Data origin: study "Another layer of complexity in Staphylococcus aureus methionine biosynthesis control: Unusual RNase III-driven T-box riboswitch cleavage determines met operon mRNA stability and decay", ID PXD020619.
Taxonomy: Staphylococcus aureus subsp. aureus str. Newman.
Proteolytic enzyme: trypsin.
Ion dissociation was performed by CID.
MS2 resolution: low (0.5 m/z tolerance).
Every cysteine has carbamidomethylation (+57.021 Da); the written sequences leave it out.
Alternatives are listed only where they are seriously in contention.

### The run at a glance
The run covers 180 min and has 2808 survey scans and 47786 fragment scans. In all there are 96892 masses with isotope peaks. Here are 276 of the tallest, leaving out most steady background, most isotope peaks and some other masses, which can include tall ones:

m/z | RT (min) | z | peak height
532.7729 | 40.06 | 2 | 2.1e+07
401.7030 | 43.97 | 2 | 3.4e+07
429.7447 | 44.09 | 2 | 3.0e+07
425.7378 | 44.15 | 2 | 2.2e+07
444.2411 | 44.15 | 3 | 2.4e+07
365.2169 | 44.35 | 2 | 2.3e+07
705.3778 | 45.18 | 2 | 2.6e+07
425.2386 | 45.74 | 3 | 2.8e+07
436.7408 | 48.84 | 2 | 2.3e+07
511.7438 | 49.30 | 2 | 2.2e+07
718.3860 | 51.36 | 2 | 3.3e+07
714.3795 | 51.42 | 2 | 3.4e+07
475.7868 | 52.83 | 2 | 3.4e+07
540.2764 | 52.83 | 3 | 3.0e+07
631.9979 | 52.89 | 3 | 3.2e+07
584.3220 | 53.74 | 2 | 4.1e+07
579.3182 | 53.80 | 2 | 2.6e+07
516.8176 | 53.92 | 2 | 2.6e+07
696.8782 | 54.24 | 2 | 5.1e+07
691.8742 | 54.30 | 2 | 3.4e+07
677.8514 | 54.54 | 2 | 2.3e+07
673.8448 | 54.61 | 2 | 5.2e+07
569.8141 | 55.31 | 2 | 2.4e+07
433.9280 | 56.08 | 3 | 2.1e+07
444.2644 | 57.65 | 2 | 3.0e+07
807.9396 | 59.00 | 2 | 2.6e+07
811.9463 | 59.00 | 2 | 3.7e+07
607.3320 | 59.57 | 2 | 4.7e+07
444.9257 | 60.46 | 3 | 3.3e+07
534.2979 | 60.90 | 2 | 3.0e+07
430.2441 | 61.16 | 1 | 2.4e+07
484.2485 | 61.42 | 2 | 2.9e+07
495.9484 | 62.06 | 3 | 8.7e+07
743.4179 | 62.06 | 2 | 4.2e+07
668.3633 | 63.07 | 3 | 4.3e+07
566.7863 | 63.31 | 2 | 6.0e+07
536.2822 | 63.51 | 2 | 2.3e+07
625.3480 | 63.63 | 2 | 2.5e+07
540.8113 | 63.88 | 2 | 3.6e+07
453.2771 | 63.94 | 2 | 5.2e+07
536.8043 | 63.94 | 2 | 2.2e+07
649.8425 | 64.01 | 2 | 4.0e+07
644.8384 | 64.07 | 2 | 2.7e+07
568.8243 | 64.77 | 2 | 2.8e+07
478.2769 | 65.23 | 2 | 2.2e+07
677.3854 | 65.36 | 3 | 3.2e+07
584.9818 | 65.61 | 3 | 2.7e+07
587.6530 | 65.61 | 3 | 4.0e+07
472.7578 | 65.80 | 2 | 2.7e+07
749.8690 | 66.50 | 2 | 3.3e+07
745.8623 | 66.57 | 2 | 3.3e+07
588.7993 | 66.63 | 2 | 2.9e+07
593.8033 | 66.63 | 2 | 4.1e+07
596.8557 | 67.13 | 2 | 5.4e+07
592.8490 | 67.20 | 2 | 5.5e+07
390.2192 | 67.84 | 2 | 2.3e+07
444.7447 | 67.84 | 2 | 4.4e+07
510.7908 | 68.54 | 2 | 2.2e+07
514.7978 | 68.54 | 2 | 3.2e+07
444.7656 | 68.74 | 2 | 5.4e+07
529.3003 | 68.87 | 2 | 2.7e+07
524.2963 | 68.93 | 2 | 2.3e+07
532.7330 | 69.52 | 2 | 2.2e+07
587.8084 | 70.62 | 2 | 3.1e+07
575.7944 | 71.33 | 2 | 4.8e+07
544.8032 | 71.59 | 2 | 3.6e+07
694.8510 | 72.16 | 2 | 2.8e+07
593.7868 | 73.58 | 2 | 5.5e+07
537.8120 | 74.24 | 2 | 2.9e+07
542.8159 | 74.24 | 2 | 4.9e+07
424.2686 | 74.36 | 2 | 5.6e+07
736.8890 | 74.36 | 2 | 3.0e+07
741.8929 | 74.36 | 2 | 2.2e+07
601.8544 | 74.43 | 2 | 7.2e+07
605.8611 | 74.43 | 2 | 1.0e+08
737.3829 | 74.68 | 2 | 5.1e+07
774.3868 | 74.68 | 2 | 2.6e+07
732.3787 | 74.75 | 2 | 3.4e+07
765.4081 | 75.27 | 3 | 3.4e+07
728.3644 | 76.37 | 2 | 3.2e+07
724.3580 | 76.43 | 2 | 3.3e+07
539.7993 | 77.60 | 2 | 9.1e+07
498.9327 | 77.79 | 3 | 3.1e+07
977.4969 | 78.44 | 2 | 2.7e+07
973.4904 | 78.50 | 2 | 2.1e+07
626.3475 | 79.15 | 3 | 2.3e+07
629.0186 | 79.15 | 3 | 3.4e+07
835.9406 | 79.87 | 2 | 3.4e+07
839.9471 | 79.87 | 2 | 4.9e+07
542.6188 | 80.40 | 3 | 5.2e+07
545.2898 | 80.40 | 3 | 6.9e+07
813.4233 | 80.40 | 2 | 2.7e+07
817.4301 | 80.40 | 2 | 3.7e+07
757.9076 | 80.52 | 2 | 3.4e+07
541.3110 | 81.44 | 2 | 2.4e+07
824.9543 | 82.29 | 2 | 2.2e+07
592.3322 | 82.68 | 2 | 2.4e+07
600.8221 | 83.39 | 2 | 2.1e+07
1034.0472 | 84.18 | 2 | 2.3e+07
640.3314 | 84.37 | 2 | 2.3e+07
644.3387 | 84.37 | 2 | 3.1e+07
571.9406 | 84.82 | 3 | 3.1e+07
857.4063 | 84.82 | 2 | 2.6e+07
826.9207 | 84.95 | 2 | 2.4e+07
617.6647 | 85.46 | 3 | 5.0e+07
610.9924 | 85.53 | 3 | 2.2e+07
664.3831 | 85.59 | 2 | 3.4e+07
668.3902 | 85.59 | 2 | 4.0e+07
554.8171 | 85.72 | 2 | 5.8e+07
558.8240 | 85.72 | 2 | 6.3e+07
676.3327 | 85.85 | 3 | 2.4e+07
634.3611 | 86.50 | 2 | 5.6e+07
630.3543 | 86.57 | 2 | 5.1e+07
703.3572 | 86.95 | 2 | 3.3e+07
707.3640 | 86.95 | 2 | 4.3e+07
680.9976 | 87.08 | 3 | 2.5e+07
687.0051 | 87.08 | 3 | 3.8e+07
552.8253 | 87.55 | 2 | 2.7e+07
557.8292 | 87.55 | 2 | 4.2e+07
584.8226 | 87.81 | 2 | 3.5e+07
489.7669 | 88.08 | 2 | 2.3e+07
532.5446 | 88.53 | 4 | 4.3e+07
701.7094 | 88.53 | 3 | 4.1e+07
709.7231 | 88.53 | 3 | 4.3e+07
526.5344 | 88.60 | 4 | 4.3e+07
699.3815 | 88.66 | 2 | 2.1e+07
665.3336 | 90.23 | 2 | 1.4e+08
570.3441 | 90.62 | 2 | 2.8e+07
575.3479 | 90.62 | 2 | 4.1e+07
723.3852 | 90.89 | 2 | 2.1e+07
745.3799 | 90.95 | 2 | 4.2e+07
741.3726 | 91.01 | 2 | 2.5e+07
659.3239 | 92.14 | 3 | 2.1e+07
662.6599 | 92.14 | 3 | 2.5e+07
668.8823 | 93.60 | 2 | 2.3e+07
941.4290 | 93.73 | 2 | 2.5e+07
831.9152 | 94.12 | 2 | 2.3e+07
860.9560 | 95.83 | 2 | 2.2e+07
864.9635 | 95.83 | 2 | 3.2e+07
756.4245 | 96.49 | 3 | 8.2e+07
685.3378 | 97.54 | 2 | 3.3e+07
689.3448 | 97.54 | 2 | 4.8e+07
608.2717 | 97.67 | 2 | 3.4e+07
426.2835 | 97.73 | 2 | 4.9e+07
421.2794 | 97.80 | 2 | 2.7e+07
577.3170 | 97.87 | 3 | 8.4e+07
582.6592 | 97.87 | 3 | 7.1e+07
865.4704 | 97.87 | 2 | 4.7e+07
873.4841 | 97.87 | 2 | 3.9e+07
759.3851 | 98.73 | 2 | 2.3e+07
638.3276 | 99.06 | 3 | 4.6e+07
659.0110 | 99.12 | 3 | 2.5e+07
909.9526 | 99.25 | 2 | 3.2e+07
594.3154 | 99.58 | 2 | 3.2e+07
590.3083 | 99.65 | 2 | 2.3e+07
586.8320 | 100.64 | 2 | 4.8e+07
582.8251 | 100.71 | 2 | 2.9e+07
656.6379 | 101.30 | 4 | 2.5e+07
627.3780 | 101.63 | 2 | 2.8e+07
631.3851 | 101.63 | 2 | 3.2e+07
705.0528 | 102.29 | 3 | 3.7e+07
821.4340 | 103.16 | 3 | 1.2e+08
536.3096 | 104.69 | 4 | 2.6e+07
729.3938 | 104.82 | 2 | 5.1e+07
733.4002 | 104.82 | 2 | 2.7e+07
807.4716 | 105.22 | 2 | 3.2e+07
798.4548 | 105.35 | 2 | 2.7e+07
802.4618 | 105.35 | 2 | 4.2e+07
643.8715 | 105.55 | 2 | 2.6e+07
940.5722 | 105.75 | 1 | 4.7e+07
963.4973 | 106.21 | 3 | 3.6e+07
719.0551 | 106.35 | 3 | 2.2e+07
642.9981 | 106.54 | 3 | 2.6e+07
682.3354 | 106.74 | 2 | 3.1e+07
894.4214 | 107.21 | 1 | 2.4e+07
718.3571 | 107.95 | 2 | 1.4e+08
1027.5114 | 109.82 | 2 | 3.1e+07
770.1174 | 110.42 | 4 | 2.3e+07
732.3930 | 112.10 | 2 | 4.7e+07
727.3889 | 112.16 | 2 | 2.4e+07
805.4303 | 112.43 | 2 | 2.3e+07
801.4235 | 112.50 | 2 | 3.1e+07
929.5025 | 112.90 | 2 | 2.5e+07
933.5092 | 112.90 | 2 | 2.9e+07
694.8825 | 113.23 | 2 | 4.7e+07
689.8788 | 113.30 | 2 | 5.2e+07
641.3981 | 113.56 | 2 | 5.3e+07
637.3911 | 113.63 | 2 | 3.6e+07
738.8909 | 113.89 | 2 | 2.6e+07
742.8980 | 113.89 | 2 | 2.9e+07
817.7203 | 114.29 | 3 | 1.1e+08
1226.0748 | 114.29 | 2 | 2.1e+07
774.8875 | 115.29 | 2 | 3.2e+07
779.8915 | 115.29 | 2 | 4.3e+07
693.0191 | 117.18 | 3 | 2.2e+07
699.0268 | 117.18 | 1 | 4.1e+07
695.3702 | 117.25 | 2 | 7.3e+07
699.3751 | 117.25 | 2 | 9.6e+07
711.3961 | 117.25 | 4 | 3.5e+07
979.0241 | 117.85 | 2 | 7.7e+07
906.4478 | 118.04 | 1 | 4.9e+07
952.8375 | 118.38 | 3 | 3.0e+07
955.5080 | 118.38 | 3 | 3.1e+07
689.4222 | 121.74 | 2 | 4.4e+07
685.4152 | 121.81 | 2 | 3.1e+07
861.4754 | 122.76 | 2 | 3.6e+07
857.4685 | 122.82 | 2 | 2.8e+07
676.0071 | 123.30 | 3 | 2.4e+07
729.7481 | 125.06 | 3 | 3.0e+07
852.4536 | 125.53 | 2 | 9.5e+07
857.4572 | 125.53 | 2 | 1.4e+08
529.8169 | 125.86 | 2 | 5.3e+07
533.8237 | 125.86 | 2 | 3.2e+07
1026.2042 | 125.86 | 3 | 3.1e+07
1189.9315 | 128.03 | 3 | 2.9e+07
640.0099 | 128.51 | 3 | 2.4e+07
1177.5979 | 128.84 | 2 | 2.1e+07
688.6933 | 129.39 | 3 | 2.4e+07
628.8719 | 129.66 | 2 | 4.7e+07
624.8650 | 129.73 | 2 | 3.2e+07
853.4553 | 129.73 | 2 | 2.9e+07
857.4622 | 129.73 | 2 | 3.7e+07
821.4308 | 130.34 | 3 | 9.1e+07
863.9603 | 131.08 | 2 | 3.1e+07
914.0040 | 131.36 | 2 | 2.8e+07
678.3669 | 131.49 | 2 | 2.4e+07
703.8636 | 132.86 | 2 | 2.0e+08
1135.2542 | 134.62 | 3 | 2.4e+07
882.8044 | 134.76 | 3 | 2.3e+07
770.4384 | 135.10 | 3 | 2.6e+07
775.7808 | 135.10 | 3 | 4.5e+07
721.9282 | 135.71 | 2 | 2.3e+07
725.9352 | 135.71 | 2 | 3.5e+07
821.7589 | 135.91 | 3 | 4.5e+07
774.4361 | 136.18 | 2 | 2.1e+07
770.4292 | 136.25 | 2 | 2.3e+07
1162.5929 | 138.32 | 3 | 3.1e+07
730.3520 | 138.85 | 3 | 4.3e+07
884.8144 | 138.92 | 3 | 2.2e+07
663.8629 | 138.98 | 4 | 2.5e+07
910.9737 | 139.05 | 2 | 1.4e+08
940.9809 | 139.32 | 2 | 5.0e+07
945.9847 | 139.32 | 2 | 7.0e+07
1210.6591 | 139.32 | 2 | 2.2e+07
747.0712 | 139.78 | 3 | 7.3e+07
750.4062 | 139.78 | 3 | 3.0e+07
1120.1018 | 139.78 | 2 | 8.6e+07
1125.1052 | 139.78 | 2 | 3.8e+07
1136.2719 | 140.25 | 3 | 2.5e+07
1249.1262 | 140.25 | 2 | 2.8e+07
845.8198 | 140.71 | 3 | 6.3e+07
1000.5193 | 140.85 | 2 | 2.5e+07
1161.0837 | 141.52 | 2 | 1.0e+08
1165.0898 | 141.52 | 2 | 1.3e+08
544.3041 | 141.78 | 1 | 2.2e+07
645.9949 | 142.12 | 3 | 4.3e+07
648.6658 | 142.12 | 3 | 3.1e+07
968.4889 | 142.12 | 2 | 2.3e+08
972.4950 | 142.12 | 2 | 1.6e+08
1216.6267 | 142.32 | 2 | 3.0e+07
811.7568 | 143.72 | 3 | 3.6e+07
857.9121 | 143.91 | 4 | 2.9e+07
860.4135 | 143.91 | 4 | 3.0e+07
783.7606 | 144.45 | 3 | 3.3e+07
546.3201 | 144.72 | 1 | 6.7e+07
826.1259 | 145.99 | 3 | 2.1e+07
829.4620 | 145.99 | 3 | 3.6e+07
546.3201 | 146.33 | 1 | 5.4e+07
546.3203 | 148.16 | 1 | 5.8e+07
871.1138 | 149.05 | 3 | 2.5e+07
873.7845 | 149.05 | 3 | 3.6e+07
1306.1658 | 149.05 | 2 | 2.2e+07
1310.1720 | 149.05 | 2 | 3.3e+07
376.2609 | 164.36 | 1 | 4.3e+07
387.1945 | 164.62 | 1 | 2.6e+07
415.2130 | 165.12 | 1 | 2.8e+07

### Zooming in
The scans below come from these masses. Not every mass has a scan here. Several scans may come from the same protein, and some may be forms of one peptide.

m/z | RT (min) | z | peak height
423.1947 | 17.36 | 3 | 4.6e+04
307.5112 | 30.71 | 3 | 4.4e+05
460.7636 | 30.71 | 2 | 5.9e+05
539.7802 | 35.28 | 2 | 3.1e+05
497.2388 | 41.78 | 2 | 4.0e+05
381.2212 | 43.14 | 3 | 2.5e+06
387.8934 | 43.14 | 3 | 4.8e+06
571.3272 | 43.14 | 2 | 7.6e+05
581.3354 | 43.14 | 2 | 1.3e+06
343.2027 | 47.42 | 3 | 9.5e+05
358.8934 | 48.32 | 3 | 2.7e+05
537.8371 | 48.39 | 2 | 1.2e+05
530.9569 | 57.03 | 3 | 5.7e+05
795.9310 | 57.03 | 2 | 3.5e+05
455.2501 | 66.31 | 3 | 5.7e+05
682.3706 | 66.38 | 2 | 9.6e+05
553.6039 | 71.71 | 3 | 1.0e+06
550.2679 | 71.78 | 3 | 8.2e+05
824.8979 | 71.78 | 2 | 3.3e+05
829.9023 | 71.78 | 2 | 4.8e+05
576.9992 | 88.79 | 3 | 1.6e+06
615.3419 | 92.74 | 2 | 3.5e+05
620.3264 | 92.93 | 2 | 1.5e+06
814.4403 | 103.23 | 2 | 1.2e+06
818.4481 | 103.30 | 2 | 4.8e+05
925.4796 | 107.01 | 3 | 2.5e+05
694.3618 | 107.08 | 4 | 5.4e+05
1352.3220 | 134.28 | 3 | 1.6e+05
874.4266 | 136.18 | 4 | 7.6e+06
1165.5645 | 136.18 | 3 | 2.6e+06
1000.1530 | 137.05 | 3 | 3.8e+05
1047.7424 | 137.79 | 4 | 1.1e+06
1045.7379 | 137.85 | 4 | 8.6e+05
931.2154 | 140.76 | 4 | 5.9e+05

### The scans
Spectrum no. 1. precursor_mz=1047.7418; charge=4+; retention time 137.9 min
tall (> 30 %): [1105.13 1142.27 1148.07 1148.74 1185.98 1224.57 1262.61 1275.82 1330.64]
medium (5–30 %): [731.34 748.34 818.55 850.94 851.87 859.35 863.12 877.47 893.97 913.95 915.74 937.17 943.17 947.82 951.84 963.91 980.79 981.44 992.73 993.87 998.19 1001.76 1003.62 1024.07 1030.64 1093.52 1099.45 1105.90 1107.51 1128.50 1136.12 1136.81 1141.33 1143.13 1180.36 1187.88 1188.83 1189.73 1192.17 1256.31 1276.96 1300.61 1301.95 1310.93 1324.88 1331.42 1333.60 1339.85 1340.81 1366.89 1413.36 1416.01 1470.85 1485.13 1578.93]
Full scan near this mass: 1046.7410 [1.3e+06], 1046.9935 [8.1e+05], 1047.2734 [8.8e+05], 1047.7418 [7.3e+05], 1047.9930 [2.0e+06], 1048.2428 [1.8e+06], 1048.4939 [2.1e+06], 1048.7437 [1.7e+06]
Ion assignments: 731.34: y6, 1187.88: y10, 1300.61: y11 +L, 1416.01: y12 +D, 1578.93: y13 +Y, 915.74: y15++ +NH, 1093.52: y19++, 1310.93: y23++, 980.79: y26+++ +DFG, 748.34: b7, 877.47: b8 +E, 1180.36: b22++, 859.35: b8-H2O
Best hit: AEGFDDIEWGEDFGAPHETAIANHYDLPVFITNYPTK[Label:13C(6)15N(2)] [medium, 80%]
From: Asparagine--tRNA ligase (asnS, A6QH05), if the peptide is right

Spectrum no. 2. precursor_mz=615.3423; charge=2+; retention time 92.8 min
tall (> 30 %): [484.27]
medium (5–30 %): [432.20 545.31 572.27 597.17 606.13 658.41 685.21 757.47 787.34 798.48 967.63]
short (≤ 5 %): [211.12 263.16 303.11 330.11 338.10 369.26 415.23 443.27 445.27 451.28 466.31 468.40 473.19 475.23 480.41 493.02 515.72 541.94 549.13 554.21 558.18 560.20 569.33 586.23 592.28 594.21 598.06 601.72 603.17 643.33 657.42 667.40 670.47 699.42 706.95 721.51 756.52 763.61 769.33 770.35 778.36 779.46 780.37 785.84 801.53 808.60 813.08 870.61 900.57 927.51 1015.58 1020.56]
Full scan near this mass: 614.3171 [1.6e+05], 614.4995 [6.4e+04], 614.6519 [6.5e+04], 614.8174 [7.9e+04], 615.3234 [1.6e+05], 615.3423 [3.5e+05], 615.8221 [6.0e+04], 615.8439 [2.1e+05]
Ion assignments: 303.11: y2 +KR, 432.20: y3 +E, 545.31: y4 +L, 658.41: y5 +L, 787.34: y6 +E, 900.57: y7 +L, 1015.58: y8 +D, 330.11: b3 +VDD, 572.27: b5 +LE, 685.21: b6 +L, 798.48: b7 +L, 927.51: b8 +E, 667.40: b6-H2O, 606.13: parent-H2O++
Best hit: VDDLELLEKR [high, 99%]
From: a variant or close relative of Asparagine--tRNA ligase (asnS, A6QH05)

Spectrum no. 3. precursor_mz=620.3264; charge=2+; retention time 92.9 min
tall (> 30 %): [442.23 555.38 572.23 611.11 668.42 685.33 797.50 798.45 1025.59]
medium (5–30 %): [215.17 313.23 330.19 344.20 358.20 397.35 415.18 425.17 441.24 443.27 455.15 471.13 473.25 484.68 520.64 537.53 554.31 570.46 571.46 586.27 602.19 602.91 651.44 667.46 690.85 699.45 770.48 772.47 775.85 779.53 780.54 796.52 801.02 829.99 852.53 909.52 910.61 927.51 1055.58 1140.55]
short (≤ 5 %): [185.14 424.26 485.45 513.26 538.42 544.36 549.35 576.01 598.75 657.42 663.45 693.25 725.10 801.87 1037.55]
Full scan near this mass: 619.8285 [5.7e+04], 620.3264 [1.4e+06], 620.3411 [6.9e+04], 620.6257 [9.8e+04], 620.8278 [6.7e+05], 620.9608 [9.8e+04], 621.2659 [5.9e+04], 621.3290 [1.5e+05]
Ion assignments: 185.14: y1 +R[Label:13C(6)15N(4)], 313.23: y2 +Q, 442.23: y3 +E, 555.38: y4 +L, 668.42: y5 +L, 797.50: y6 +E, 910.61: y7 +L, 1025.59: y8 +D, 1140.55: y9 +D, 215.17: b2 +VD, 330.19: b3 +D, 443.27: b4 +L, 572.23: b5 +E, 685.33: b6 +L, 927.51: b8 +LE, 1055.58: b9 +Q, 424.26: y3-H2O, 651.44: y5-NH3, 779.53: y6-H2O, 554.31: b5-H2O, 667.46: b6-H2O, 909.52: b8-H2O, 1037.55: b9-H2O, 415.18: a4, 544.36: a5, 657.42: a6, 770.48: a7, 780.54: b7-H2O or y6-NH3, 611.11: parent-H2O++
Best hit: VDDLELLEQR[Label:13C(6)15N(4)] [high, 99%]
From: Asparagine--tRNA ligase (asnS, A6QH05)

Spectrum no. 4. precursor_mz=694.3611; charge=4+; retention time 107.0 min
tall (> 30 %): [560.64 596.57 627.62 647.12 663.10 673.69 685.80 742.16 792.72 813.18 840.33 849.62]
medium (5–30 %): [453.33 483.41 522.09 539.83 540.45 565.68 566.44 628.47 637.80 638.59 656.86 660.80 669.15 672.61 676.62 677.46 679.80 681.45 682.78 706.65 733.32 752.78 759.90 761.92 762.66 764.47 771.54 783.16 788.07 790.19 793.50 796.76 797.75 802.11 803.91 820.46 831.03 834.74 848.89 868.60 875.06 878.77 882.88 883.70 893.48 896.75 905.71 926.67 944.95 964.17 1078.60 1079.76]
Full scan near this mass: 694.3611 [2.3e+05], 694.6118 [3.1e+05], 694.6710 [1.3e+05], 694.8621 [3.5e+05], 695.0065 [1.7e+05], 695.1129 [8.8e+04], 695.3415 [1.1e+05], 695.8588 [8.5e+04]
Ion assignments: 540.45: y4, 627.62: y11++, 706.65: y13++ +SA, 742.16: y14++ +A, 792.72: y15++ +T, 905.71: y17++ +IL, 771.54: b7, 868.60: b8 +P, 483.41: b9++ +P, 1078.60: b10 +I, 596.57: b11++ +L, 647.12: b12++ +T, 682.78: b13++ +A, 673.69: b13-H2O++, 1079.76: b10 isotope
Best hit: DGFTK[Label:13C(6)15N(2)]VDPPILTASAPEGTSELFHTK[Label:13C(6)15N(2)] [fairly high, 90%]
From: Asparagine--tRNA ligase (asnS, A6QH05)

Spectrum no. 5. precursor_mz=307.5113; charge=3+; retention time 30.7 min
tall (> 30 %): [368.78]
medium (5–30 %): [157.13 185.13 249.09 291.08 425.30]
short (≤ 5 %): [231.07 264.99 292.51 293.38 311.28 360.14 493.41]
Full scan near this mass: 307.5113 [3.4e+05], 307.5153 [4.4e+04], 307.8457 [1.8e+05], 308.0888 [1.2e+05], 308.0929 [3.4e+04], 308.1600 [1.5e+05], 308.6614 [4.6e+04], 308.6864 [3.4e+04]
Ion assignments: 493.41: y4, 368.78: y6++ +DQ, 425.30: y7++ +L, 185.13: b2 +AL, 157.13: a2
Best hit: ALDQAFKK [high, 99%]
From: Trigger factor (tig, P66934)

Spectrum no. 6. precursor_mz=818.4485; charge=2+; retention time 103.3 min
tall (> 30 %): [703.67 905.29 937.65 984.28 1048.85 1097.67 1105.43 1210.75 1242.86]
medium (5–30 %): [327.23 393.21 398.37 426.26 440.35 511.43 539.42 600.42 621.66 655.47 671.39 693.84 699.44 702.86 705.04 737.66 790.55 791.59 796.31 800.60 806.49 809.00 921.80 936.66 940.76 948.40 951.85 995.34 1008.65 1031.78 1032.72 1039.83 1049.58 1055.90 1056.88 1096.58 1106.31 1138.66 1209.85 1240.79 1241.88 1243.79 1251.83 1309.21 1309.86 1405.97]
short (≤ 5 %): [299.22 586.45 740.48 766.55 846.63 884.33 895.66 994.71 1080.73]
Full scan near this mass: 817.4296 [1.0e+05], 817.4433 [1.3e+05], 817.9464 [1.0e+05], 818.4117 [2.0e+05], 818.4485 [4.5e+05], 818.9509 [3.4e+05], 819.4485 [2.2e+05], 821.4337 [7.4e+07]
Ion assignments: 937.65: y8, 1097.67: y9 +C, 1210.75: y10 +I, 1309.86: y11 +V, 655.47: y11++, 705.04: y12++ +V, 740.48: y13++ +A, 327.23: b4, 426.26: b5 +V, 539.42: b6 +I, 699.44: b7 +C, 1138.66: b11, 1251.83: b12 +L, 1080.73: y9-NH3, 1008.65: b10-NH3, 299.22: a4, 398.37: a5, 511.43: a6, 671.39: a7
Best hit: GVAVVICPNDLLTEK[Label:13C(6)15N(2)] [high, 99%]
From: Pyruvate oxidase (poxB, A0A0H3KIX5)

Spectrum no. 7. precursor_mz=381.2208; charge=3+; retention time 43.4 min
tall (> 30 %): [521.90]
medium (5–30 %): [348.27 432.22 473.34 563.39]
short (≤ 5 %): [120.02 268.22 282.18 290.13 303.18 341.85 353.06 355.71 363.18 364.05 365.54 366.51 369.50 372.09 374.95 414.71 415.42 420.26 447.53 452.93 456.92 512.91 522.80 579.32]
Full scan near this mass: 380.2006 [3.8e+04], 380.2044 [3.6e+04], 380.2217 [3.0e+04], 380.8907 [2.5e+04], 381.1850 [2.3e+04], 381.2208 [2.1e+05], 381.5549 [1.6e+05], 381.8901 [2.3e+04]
Ion assignments: 303.18: y2 +QR, 432.22: y3 +E, 579.32: y4 +F, 290.13: y4++, 473.34: y7++ +RPI, 521.90: y8++ +P, 348.27: y8+++, 563.39: b5, 355.71: b6++ +F, 420.26: b7++ +E, 512.91: y8-H2O++
Best hit: VPRPIFEQR [high, 99%]
From: Trigger factor (tig, P66934)

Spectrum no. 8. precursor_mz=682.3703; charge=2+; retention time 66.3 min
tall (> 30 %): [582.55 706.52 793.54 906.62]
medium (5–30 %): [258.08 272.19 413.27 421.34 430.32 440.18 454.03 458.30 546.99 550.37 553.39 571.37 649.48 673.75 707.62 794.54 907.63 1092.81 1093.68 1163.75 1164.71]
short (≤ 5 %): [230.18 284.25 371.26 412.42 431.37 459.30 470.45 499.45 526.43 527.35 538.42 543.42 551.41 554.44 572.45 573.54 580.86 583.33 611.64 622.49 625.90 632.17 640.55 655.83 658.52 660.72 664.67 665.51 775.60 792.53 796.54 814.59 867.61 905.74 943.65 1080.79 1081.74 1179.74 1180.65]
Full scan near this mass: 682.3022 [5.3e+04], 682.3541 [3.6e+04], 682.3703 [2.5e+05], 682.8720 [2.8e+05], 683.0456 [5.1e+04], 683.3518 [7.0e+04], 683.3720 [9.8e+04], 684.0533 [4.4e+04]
Ion assignments: 284.25: y2 +VR[Label:13C(6)15N(4)], 421.34: y3 +H, 550.37: y4 +E, 649.48: y5 +V, 706.52: y6 +G, 793.54: y7 +S, 906.62: y8 +I, 454.03: y8++, 1092.81: y9 +W, 546.99: y9++, 1163.75: y10 +A, 582.55: y10++, 272.19: b3 +TVA, 458.30: b4 +W, 571.37: b5 +I, 658.52: b6 +S, 814.59: b8 +GV, 943.65: b9 +E, 1080.79: b10 +H, 1179.74: b11 +V, 775.60: y7-H2O, 553.39: b5-H2O, 640.55: b6-H2O, 796.54: b8-H2O, 430.32: a4, 543.42: a5, 673.75: parent-H2O++, 459.30: b4 isotope, 551.41: y4 isotope, 572.45: b5 isotope, 707.62: y6 isotope, 794.54: y7 isotope, 907.63: y8 isotope, 1081.74: b10 isotope, 1093.68: y9 isotope, 1164.71: y10 isotope, 1180.65: b11 isotope
Best hit: TVAWISGVEHVR[Label:13C(6)15N(4)] [high, 99%]
From: Asparagine--tRNA ligase (asnS, A6QH05)

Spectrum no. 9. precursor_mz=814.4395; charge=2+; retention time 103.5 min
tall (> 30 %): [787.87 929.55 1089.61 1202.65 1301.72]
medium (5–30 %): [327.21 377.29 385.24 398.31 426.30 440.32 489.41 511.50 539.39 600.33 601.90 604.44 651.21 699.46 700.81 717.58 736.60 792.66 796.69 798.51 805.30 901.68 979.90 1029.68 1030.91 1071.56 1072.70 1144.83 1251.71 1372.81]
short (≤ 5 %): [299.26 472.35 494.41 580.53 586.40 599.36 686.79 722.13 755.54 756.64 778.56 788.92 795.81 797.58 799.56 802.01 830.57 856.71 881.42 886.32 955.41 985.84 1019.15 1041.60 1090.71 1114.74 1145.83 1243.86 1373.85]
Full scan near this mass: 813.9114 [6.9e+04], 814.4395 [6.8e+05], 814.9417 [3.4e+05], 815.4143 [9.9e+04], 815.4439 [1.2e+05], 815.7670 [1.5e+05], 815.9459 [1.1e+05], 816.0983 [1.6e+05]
Compared with scan 6, the neutral mass is about 8.02 Da lighter. Recurring here: scan 6's b4, b5, b6, b7 and b12. Moved by the same mass, divided by the ion's charge: that scan's y8 to 929.55, y9 to 1089.61, y10 to 1202.65, y11 to 1301.72, y12++ to 700.81.
Ion assignments: 377.29: y3 +TEK, 929.55: y8, 1089.61: y9 +C, 1202.65: y10 +I, 601.90: y10++, 1301.72: y11 +V, 700.81: y12++ +V, 736.60: y13++ +A, 327.21: b4, 426.30: b5 +V, 539.39: b6 +I, 699.46: b7 +C, 1251.71: b12, 472.35: y4-H2O, 586.40: y5-NH3, 1071.56: y9-H2O, 778.56: b8-H2O, 299.26: a4, 398.31: a5, 805.30: parent-H2O++, 1090.71: y9 isotope
Best hit: GVAVVICPNDLLTEK [high, 99%]
From: Pyruvate oxidase (poxB, A0A0H3KIX5)

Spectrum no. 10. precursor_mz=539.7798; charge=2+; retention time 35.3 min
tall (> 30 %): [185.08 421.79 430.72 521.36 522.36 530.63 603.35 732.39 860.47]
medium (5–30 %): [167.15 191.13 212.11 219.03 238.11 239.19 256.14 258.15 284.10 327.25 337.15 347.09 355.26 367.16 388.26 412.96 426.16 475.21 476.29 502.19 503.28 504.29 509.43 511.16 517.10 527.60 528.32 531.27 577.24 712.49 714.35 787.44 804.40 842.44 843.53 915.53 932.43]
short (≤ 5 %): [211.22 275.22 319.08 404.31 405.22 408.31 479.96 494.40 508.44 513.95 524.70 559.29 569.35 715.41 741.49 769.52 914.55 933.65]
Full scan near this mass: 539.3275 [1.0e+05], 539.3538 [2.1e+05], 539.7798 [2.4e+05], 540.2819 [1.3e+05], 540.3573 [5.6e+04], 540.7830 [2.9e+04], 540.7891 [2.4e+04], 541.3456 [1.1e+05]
Ion assignments: 275.22: y2 +QK, 388.26: y3 +L, 502.19: y4 +N, 603.35: y5 +T, 732.39: y6 +E, 860.47: y7 +Q, 430.72: y7++, 504.29: y8++ +F, 219.03: b2 +AF, 347.09: b3 +Q, 476.29: b4 +E, 577.24: b5 +T, 804.40: b7 +NL, 932.43: b8 +Q, 258.15: y2-NH3, 714.35: y6-H2O, 842.44: y7-H2O, 559.29: b5-H2O, 787.44: b7-NH3, 914.55: b8-H2O, 191.13: a2, 319.08: a3, 530.63: parent-H2O++
Best hit: AFQETNLQK [high, 99%]
From: Pyruvate oxidase (poxB, A0A0H3KIX5)

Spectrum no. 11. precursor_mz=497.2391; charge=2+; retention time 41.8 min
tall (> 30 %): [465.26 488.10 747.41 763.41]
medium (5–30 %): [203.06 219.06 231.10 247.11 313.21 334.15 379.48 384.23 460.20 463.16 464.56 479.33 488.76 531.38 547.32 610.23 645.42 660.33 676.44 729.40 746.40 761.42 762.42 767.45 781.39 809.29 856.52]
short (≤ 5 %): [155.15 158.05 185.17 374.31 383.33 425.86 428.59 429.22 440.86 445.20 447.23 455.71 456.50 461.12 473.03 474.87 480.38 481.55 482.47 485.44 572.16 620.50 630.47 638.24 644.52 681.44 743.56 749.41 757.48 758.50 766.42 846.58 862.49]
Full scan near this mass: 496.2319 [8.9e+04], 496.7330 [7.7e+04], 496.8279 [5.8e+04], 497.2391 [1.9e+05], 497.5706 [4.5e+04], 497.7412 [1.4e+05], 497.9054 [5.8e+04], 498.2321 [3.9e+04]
Ion assignments: 185.17: y1 +R[Label:13C(6)15N(4)], 313.21: y2 +Q, 384.23: y3 +A, 531.38: y4 +F, 660.33: y5 +E, 747.41: y6 +S, 247.11: b2 +M[Oxidation]V, 334.15: b3 +S, 463.16: b4 +E, 610.23: b5 +F, 681.44: b6 +A, 809.29: b7 +Q, 729.40: y6-H2O, 445.20: b4-H2O, 219.06: a2, 781.39: a7, 488.10: parent-H2O++
Best hit: M[Oxidation]VSEFAQR[Label:13C(6)15N(4)] [high, 99%]
From: Trigger factor (tig, P66934)

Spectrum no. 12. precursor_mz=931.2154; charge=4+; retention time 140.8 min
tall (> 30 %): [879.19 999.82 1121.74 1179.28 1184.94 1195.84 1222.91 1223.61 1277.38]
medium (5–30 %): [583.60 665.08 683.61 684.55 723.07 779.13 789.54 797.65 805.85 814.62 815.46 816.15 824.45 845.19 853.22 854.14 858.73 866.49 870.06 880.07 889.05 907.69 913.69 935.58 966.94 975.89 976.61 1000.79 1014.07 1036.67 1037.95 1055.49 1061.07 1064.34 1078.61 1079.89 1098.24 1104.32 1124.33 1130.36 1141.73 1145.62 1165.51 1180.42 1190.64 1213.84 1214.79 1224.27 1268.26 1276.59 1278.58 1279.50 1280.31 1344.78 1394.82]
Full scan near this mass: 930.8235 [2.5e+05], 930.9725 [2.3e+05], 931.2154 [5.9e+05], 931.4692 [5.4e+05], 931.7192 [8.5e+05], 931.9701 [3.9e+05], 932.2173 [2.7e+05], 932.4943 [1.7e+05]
Ion assignments: 814.62: y15++, 879.19: y16++ +E, 999.82: y18++ +LQ, 1064.34: y19++ +E, 1121.74: y20++ +D, 1179.28: y21++ +D, 1222.91: y22++ +S, 1184.94: y31+++, 935.58: b8, 1036.67: b9 +T, 1165.51: b10 +E, 1394.82: b25++
Best hit: GLEIEK[Label:13C(6)15N(2)]QETELSDDELQEAIDHSLGHLAEMVVK[Label:13C(6)15N(2)] [high, 99%]
From: Trigger factor (tig, P66934)

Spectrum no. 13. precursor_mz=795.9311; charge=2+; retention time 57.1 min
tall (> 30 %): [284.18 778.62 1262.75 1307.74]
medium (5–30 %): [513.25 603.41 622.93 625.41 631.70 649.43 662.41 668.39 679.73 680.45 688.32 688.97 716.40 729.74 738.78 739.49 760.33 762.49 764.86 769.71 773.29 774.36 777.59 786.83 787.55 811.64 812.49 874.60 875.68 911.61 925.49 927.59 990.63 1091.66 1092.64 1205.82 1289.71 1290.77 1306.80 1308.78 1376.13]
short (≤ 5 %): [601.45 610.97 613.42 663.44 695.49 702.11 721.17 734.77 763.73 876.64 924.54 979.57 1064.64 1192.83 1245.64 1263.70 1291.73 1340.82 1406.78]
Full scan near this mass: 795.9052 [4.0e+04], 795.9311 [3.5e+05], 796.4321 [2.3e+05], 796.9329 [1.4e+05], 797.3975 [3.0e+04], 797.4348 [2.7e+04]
Ion assignments: 284.18: y2 +VR[Label:13C(6)15N(4)], 513.25: y4 +ND, 649.43: y5 +K[Label:13C(6)15N(2)], 762.49: y6 +I, 875.68: y7 +I, 990.63: y8 +D, 1091.66: y9 +T, 1205.82: y10 +N, 603.41: y10++, 1262.75: y11 +G, 601.45: b6, 716.40: b7 +D, 1192.83: b11, 1307.74: b12 +D, 1406.78: b13 +V, 1245.64: y11-NH3, 812.49: b8-NH3, 924.54: b9-H2O, 925.49: b9-NH3, 1289.71: b12-H2O, 1290.77: b12-NH3, 688.32: y12++ or a7, 786.83: parent-H2O++, 876.64: y7 isotope, 1092.64: y9 isotope, 1263.70: y11 isotope, 1291.73: b12-NH3 isotope, 1308.78: b12 isotope
Best hit: NTLGNTDIIK[Label:13C(6)15N(2)]NDVR[Label:13C(6)15N(4)] [high, 99%]
From: Trigger factor (tig, P66934)

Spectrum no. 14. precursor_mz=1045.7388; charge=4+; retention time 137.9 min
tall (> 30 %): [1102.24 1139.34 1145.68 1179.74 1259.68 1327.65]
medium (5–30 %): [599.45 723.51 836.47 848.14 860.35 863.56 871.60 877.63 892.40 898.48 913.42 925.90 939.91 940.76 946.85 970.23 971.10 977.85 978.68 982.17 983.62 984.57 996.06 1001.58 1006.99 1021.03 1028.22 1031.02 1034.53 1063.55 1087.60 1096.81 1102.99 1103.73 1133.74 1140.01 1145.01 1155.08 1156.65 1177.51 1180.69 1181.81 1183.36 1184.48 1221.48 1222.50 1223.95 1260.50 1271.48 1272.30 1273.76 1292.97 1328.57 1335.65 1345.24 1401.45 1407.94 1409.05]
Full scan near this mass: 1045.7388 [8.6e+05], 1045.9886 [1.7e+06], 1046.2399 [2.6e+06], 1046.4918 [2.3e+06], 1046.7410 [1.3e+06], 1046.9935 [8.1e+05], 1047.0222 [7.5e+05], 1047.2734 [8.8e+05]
Ion assignments: 723.51: y6, 836.47: y7 +I, 983.62: y8 +F, 1179.74: y10 +PV, 1292.97: y11 +L, 1407.94: y12 +D, 1271.48: y22++, 871.60: y23+++ +A, 1335.65: y24++ +G, 1409.05: y25++ +F, 1021.03: y27+++ +ED, 1102.24: y29+++ +WG, 1259.68: y33+++, 1327.65: y35+++ +GF, 1063.55: b9, 1180.69: y10 isotope
Best hit: AEGFDDIEWGEDFGAPHETAIANHYDLPVFITNYPTK [high, 99%]
From: Asparagine--tRNA ligase (asnS, A6QH05)

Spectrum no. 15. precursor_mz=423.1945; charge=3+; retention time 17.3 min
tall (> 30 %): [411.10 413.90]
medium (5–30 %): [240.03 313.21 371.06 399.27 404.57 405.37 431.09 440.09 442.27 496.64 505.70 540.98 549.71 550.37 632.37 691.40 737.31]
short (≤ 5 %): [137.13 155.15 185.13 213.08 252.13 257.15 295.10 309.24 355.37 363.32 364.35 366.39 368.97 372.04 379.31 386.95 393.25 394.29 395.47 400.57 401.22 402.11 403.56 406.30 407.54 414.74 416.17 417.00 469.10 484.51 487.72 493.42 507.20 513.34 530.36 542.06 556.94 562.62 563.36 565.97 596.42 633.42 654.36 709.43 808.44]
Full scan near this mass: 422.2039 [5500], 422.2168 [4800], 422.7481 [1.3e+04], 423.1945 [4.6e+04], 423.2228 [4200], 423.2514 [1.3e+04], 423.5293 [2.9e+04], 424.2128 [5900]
Ion assignments: 185.13: y1 +R[Label:13C(6)15N(4)], 313.21: y2 +Q, 442.27: y3 +E, 513.34: y4 +A, 440.09: y7++ +K[Label:13C(6)15N(2)]DD, 505.70: y8++ +M, 413.90: b7++, 404.57: b7-H2O++
Best hit: EQMK[Label:13C(6)15N(2)]DDAEQR[Label:13C(6)15N(4)] [high, 99%]
From: Trigger factor (tig, P66934)

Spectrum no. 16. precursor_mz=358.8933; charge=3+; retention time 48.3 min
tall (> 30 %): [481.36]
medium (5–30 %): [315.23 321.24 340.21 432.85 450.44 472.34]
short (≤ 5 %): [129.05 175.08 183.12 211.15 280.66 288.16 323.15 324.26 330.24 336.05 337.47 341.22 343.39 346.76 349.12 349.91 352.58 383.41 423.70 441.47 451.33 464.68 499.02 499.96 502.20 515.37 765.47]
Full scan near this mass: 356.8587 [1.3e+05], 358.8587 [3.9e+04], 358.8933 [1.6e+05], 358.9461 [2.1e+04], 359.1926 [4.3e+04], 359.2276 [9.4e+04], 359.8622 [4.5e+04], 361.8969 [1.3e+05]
Ion assignments: 315.23: y3 +PAK, 515.37: y5 +SL, 432.85: y8++ +VIH, 481.36: y9++ +P, 321.24: y9+++, 423.70: y8-H2O++, 472.34: y9-H2O++
Best hit: IPVIHSLPAK [high, 99%]
From: Pyruvate oxidase (poxB, A0A0H3KIX5)

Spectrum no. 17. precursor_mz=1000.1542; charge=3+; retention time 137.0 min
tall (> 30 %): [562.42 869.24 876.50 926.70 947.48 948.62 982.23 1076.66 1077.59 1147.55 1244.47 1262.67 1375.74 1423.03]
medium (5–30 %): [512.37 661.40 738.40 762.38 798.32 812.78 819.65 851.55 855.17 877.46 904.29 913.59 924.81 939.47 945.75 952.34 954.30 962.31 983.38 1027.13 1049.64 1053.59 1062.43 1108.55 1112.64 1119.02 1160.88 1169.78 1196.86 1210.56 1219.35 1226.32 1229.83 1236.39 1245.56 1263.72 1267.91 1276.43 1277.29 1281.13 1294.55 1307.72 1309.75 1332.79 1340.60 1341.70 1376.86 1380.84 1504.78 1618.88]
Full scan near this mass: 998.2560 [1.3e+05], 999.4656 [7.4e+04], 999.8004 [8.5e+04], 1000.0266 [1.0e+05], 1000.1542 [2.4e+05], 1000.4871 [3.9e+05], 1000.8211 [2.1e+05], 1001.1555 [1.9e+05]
Ion assignments: 562.42: y4, 661.40: y5 +V, 762.38: y6 +T, 876.50: y7 +N, 947.48: y8 +A, 1076.66: y9 +E, 1147.55: y10 +A, 1262.67: y11 +D, 1375.74: y12 +L, 1504.78: y13 +E, 1618.88: y14 +N, 1244.47: y22++, 512.37: b4, 738.40: b6 +PE, 851.55: b7 +L, 1309.75: b11, 1380.84: b12 +A, 812.78: b14++ +NE, 869.24: b15++ +L, 926.70: b16++ +D, 962.31: b17++ +A, 1062.43: b19++ +EA, 1119.02: b20++ +N, 1169.78: b21++ +T, 1219.35: b22++ +V, 1423.03: b25++ +DEY, 1049.64: b9-H2O, 1267.91: b23-H2O++, 877.46: y7 isotope, 948.62: y8 isotope, 1077.59: y9 isotope, 1263.72: y11 isotope, 1376.86: y12 isotope
Best hit: FK[Label:13C(6)15N(2)]EVPELTDEIANELDAEANTVDEYK[Label:13C(6)15N(2)] [high, 99%]
From: Trigger factor (tig, P66934)

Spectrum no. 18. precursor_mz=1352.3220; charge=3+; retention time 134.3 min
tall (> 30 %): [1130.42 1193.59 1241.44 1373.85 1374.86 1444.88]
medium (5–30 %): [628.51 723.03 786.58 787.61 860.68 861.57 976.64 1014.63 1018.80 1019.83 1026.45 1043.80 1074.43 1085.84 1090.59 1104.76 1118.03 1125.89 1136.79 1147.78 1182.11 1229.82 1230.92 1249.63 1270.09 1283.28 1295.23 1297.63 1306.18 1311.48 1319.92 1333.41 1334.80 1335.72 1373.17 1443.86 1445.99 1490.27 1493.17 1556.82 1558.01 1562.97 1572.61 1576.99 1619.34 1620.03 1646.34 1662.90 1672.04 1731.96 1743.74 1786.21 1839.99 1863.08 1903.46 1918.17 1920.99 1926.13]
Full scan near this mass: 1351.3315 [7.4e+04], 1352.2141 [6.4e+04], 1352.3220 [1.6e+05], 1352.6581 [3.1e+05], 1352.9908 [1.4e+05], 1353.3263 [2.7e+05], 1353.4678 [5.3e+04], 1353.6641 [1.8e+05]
Ion assignments: 628.51: y6, 1090.59: y10, 1147.78: y11 +G, 1373.85: y13 +PE, 1444.88: y14 +A, 723.03: y14++, 1558.01: y15 +I, 1903.46: y34++, 1926.13: b16, 1249.63: b21++, 1306.18: b22++ +I, 1374.86: y13 isotope, 1445.99: y14 isotope
Best hit: IK[Label:13C(6)15N(2)]PFYMQPNPENEETVLCADLIAPEGYGEIIGGSER[Label:13C(6)15N(4)] [fairly high, 90%]
From: Asparagine--tRNA ligase (asnS, A6QH05)

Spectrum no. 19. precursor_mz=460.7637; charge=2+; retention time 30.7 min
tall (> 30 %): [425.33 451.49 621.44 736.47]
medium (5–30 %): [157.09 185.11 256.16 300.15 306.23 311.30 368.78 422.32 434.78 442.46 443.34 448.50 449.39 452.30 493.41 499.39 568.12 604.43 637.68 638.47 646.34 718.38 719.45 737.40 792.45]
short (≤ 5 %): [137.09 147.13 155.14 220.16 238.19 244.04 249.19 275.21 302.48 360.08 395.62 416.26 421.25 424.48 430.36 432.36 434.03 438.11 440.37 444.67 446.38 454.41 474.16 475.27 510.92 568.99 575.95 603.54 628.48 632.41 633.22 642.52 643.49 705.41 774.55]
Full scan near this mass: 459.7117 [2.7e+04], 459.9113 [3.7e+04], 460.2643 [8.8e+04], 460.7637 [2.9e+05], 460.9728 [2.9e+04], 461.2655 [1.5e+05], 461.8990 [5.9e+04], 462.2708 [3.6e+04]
Same neutral mass as scan 5, at another charge and at about the same time. The peaks in common include that scan's b2, y4, y6++ and y7++.
Ion assignments: 147.13: y1 +K, 275.21: y2 +K, 422.32: y3 +F, 493.41: y4 +A, 621.44: y5 +Q, 736.47: y6 +D, 368.78: y6++, 425.33: y7++ +L, 185.11: b2 +AL, 300.15: b3 +D, 499.39: b5 +QA, 646.34: b6 +F, 774.55: b7 +K, 604.43: y5-NH3, 718.38: y6-H2O, 157.09: a2, 451.49: parent-H2O++, 737.40: y6 isotope
Best hit: ALDQAFKK [high, 99%]
From: Trigger factor (tig, P66934)

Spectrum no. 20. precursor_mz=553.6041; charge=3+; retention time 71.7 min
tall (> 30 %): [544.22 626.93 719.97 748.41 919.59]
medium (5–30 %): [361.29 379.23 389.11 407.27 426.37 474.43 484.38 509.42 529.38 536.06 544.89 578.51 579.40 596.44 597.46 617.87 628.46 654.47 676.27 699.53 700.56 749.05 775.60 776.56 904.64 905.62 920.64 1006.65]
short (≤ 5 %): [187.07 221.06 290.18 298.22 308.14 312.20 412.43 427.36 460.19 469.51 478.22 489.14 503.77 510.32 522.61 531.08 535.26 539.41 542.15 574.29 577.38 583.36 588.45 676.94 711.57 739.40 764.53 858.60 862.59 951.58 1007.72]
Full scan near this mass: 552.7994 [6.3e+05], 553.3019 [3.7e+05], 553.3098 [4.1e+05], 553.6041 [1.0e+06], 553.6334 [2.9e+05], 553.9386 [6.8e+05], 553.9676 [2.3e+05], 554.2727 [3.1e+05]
Ion assignments: 484.38: y4, 654.47: y6 +GL, 578.51: y10++, 626.93: y11++ +P, 676.27: y12++ +V, 719.97: y13++ +S, 748.41: y14++ +G, 221.06: b2 +YG, 308.14: b3 +S, 407.27: b4 +V, 588.45: b11++, 389.11: b4-H2O, 379.23: a4
Best hit: YGSVPHCGFGLGLER[Label:13C(6)15N(4)] [high, 99%]
From: Asparagine--tRNA ligase (asnS, A6QH05)

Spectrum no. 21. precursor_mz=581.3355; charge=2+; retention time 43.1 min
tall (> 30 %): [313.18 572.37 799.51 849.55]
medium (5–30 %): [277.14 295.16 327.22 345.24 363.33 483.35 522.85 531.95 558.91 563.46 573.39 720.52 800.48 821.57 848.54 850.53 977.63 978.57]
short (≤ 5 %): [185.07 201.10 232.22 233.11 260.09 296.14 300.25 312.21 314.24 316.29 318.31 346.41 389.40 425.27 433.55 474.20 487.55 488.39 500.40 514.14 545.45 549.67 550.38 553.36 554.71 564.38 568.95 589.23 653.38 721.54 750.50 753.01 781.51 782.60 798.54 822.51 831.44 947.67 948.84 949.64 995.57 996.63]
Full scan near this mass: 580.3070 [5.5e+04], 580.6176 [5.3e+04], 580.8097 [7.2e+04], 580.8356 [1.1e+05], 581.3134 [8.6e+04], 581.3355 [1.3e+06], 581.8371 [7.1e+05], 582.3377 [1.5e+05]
Ion assignments: 185.07: y1 +R[Label:13C(6)15N(4)], 313.18: y2 +Q, 799.51: y6, 483.35: y7++ +R[Label:13C(6)15N(4)], 531.95: y8++ +P, 363.33: b3 +VPR[Label:13C(6)15N(4)], 720.52: b6 +PIF, 849.55: b7 +E, 977.63: b8 +Q, 781.51: y6-H2O, 947.67: y7-H2O, 522.85: y8-H2O++, 345.24: b3-H2O, 831.44: b7-H2O, 545.45: a5, 821.57: a7, 949.64: a8, 572.37: parent-H2O++, 721.54: b6 isotope, 782.60: y6-H2O isotope, 800.48: y6 isotope, 850.53: b7 isotope, 978.57: b8 isotope
Best hit: VPR[Label:13C(6)15N(4)]PIFEQR[Label:13C(6)15N(4)] [high, 99%]
From: Trigger factor (tig, P66934)

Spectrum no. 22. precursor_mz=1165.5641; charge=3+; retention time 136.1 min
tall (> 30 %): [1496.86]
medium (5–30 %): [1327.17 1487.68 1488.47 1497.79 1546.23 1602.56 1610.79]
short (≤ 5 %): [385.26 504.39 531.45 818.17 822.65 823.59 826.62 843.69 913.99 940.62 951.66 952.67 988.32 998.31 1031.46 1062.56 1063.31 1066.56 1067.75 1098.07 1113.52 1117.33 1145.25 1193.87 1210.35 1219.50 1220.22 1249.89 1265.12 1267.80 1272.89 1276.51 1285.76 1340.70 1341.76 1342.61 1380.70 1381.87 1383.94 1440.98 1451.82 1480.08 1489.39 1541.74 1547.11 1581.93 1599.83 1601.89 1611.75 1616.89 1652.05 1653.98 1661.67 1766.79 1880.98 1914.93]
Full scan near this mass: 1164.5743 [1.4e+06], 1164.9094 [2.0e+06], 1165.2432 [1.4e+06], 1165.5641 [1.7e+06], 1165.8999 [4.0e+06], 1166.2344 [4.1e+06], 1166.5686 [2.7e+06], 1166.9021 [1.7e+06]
Ion assignments: 951.66: y7, 1066.56: y8 +D, 1380.70: y11 +NTV, 940.62: y16++, 1546.23: y27++, 504.39: b4, 1145.25: y20-H2O++, 952.67: y7 isotope, 1067.75: y8 isotope
Best hit: FKEVPELTDEIANELDAEANTVDEYKENLR [high, 99%]
From: Trigger factor (tig, P66934)

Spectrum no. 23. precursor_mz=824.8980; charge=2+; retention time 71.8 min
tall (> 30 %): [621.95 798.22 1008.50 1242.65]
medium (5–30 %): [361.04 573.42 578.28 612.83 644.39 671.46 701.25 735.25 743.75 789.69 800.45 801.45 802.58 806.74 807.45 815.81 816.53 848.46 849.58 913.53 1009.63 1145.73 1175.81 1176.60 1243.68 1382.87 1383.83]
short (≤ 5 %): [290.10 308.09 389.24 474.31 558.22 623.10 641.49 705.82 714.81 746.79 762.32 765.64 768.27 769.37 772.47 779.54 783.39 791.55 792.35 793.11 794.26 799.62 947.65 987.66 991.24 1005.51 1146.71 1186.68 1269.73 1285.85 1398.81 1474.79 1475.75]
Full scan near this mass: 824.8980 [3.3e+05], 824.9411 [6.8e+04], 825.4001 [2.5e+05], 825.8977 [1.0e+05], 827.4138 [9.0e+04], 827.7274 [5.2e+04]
Against scan 20, this peptide measures about 10.01 Da lighter. The peaks in common include that scan's b3. Shifted by that mass, divided by the ion's charge: that scan's y4 to 474.31, y6 to 644.39, y10++ to 573.42, y11++ to 621.95, y12++ to 671.46.
Ion assignments: 474.31: y4, 644.39: y6 +GL, 791.55: y7 +F, 848.46: y8 +G, 1008.50: y9 +C, 1145.73: y10 +H, 573.42: y10++, 1242.65: y11 +P, 621.95: y11++, 671.46: y12++ +V, 308.09: b3 +YGS, 641.49: b6 +VPH, 801.45: b7 +C, 1005.51: b9 +GF, 1474.79: b14, 612.83: y11-H2O++, 290.10: b3-H2O, 389.24: b4-H2O, 783.39: b7-H2O, 815.81: parent-H2O++, 849.58: y8 isotope, 1009.63: y9 isotope, 1146.71: y10 isotope, 1243.68: y11 isotope, 1475.75: b14 isotope
Best hit: YGSVPHCGFGLGLER [high, 99%]
From: Asparagine--tRNA ligase (asnS, A6QH05)

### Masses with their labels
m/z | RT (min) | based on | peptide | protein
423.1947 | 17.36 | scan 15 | EQMK[Label:13C(6)15N(2)]DDAEQR[Label:13C(6)15N(4)] | tig
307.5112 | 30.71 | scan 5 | ALDQAFKK | tig
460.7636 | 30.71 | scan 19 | ALDQAFKK | tig
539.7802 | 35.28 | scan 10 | AFQETNLQK | poxB
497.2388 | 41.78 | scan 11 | M[Oxidation]VSEFAQR[Label:13C(6)15N(4)] | tig
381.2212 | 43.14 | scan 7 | VPRPIFEQR | tig
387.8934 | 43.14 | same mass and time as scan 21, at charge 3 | VPR[Label:13C(6)15N(4)]PIFEQR[Label:13C(6)15N(4)] | tig
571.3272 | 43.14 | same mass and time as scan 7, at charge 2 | VPRPIFEQR | tig
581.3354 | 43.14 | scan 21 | VPR[Label:13C(6)15N(4)]PIFEQR[Label:13C(6)15N(4)] | tig
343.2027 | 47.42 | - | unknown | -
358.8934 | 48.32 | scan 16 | IPVIHSLPAK | poxB
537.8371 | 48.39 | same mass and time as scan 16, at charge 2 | IPVIHSLPAK | poxB
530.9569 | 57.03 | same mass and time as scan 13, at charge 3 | NTLGNTDIIK[Label:13C(6)15N(2)]NDVR[Label:13C(6)15N(4)] | tig
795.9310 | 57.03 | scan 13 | NTLGNTDIIK[Label:13C(6)15N(2)]NDVR[Label:13C(6)15N(4)] | tig
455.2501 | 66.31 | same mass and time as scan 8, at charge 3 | TVAWISGVEHVR[Label:13C(6)15N(4)] | asnS
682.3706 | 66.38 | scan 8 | TVAWISGVEHVR[Label:13C(6)15N(4)] | asnS
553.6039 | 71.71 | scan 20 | YGSVPHCGFGLGLER[Label:13C(6)15N(4)] | asnS
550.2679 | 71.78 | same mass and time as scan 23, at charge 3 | YGSVPHCGFGLGLER | asnS
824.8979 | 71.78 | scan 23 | YGSVPHCGFGLGLER | asnS
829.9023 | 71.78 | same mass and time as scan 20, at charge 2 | YGSVPHCGFGLGLER[Label:13C(6)15N(4)] | asnS
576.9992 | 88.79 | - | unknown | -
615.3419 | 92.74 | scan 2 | VDDLELLEKR | a variant or close relative of asnS
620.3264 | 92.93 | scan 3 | VDDLELLEQR[Label:13C(6)15N(4)] | asnS
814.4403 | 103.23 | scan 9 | GVAVVICPNDLLTEK | poxB
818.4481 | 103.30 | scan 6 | GVAVVICPNDLLTEK[Label:13C(6)15N(2)] | poxB
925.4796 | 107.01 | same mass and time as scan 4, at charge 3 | DGFTK[Label:13C(6)15N(2)]VDPPILTASAPEGTSELFHTK[Label:13C(6)15N(2)] | asnS
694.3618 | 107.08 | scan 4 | DGFTK[Label:13C(6)15N(2)]VDPPILTASAPEGTSELFHTK[Label:13C(6)15N(2)] | asnS
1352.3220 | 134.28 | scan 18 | IK[Label:13C(6)15N(2)]PFYMQPNPENEETVLCADLIAPEGYGEIIGGSER[Label:13C(6)15N(4)] | asnS
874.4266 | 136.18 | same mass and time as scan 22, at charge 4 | FKEVPELTDEIANELDAEANTVDEYKENLR | tig
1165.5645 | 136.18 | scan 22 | FKEVPELTDEIANELDAEANTVDEYKENLR | tig
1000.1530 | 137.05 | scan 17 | FK[Label:13C(6)15N(2)]EVPELTDEIANELDAEANTVDEYK[Label:13C(6)15N(2)] | tig
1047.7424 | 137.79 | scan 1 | AEGFDDIEWGEDFGAPHETAIANHYDLPVFITNYPTK[Label:13C(6)15N(2)] (uncertain) | asnS, if the peptide is right
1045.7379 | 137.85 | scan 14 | AEGFDDIEWGEDFGAPHETAIANHYDLPVFITNYPTK | asnS
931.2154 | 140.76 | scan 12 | GLEIEK[Label:13C(6)15N(2)]QETELSDDELQEAIDHSLGHLAEMVVK[Label:13C(6)15N(2)] | tig

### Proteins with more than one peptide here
- Scans 2, 3, 4, 8, 14, 18, 20 and 23: 7 peptides of Asparagine--tRNA ligase (asnS, A6QH05) or of its close relatives. Scan 1 may belong here too.
- Scans 5, 7, 11, 12, 13, 15, 17, 19, 21 and 22: 8 peptides of Trigger factor (tig, P66934). These scans cover residues 27-34, 49-57, 123-155, 244-273, 316-323, 347-356 and 399-412 of its 433 residues.
- Scans 6, 9, 10 and 16: 3 peptides of Pyruvate oxidase (poxB, A0A0H3KIX5). These scans cover residues 113-121, 155-169 and 230-239 of its 579 residues.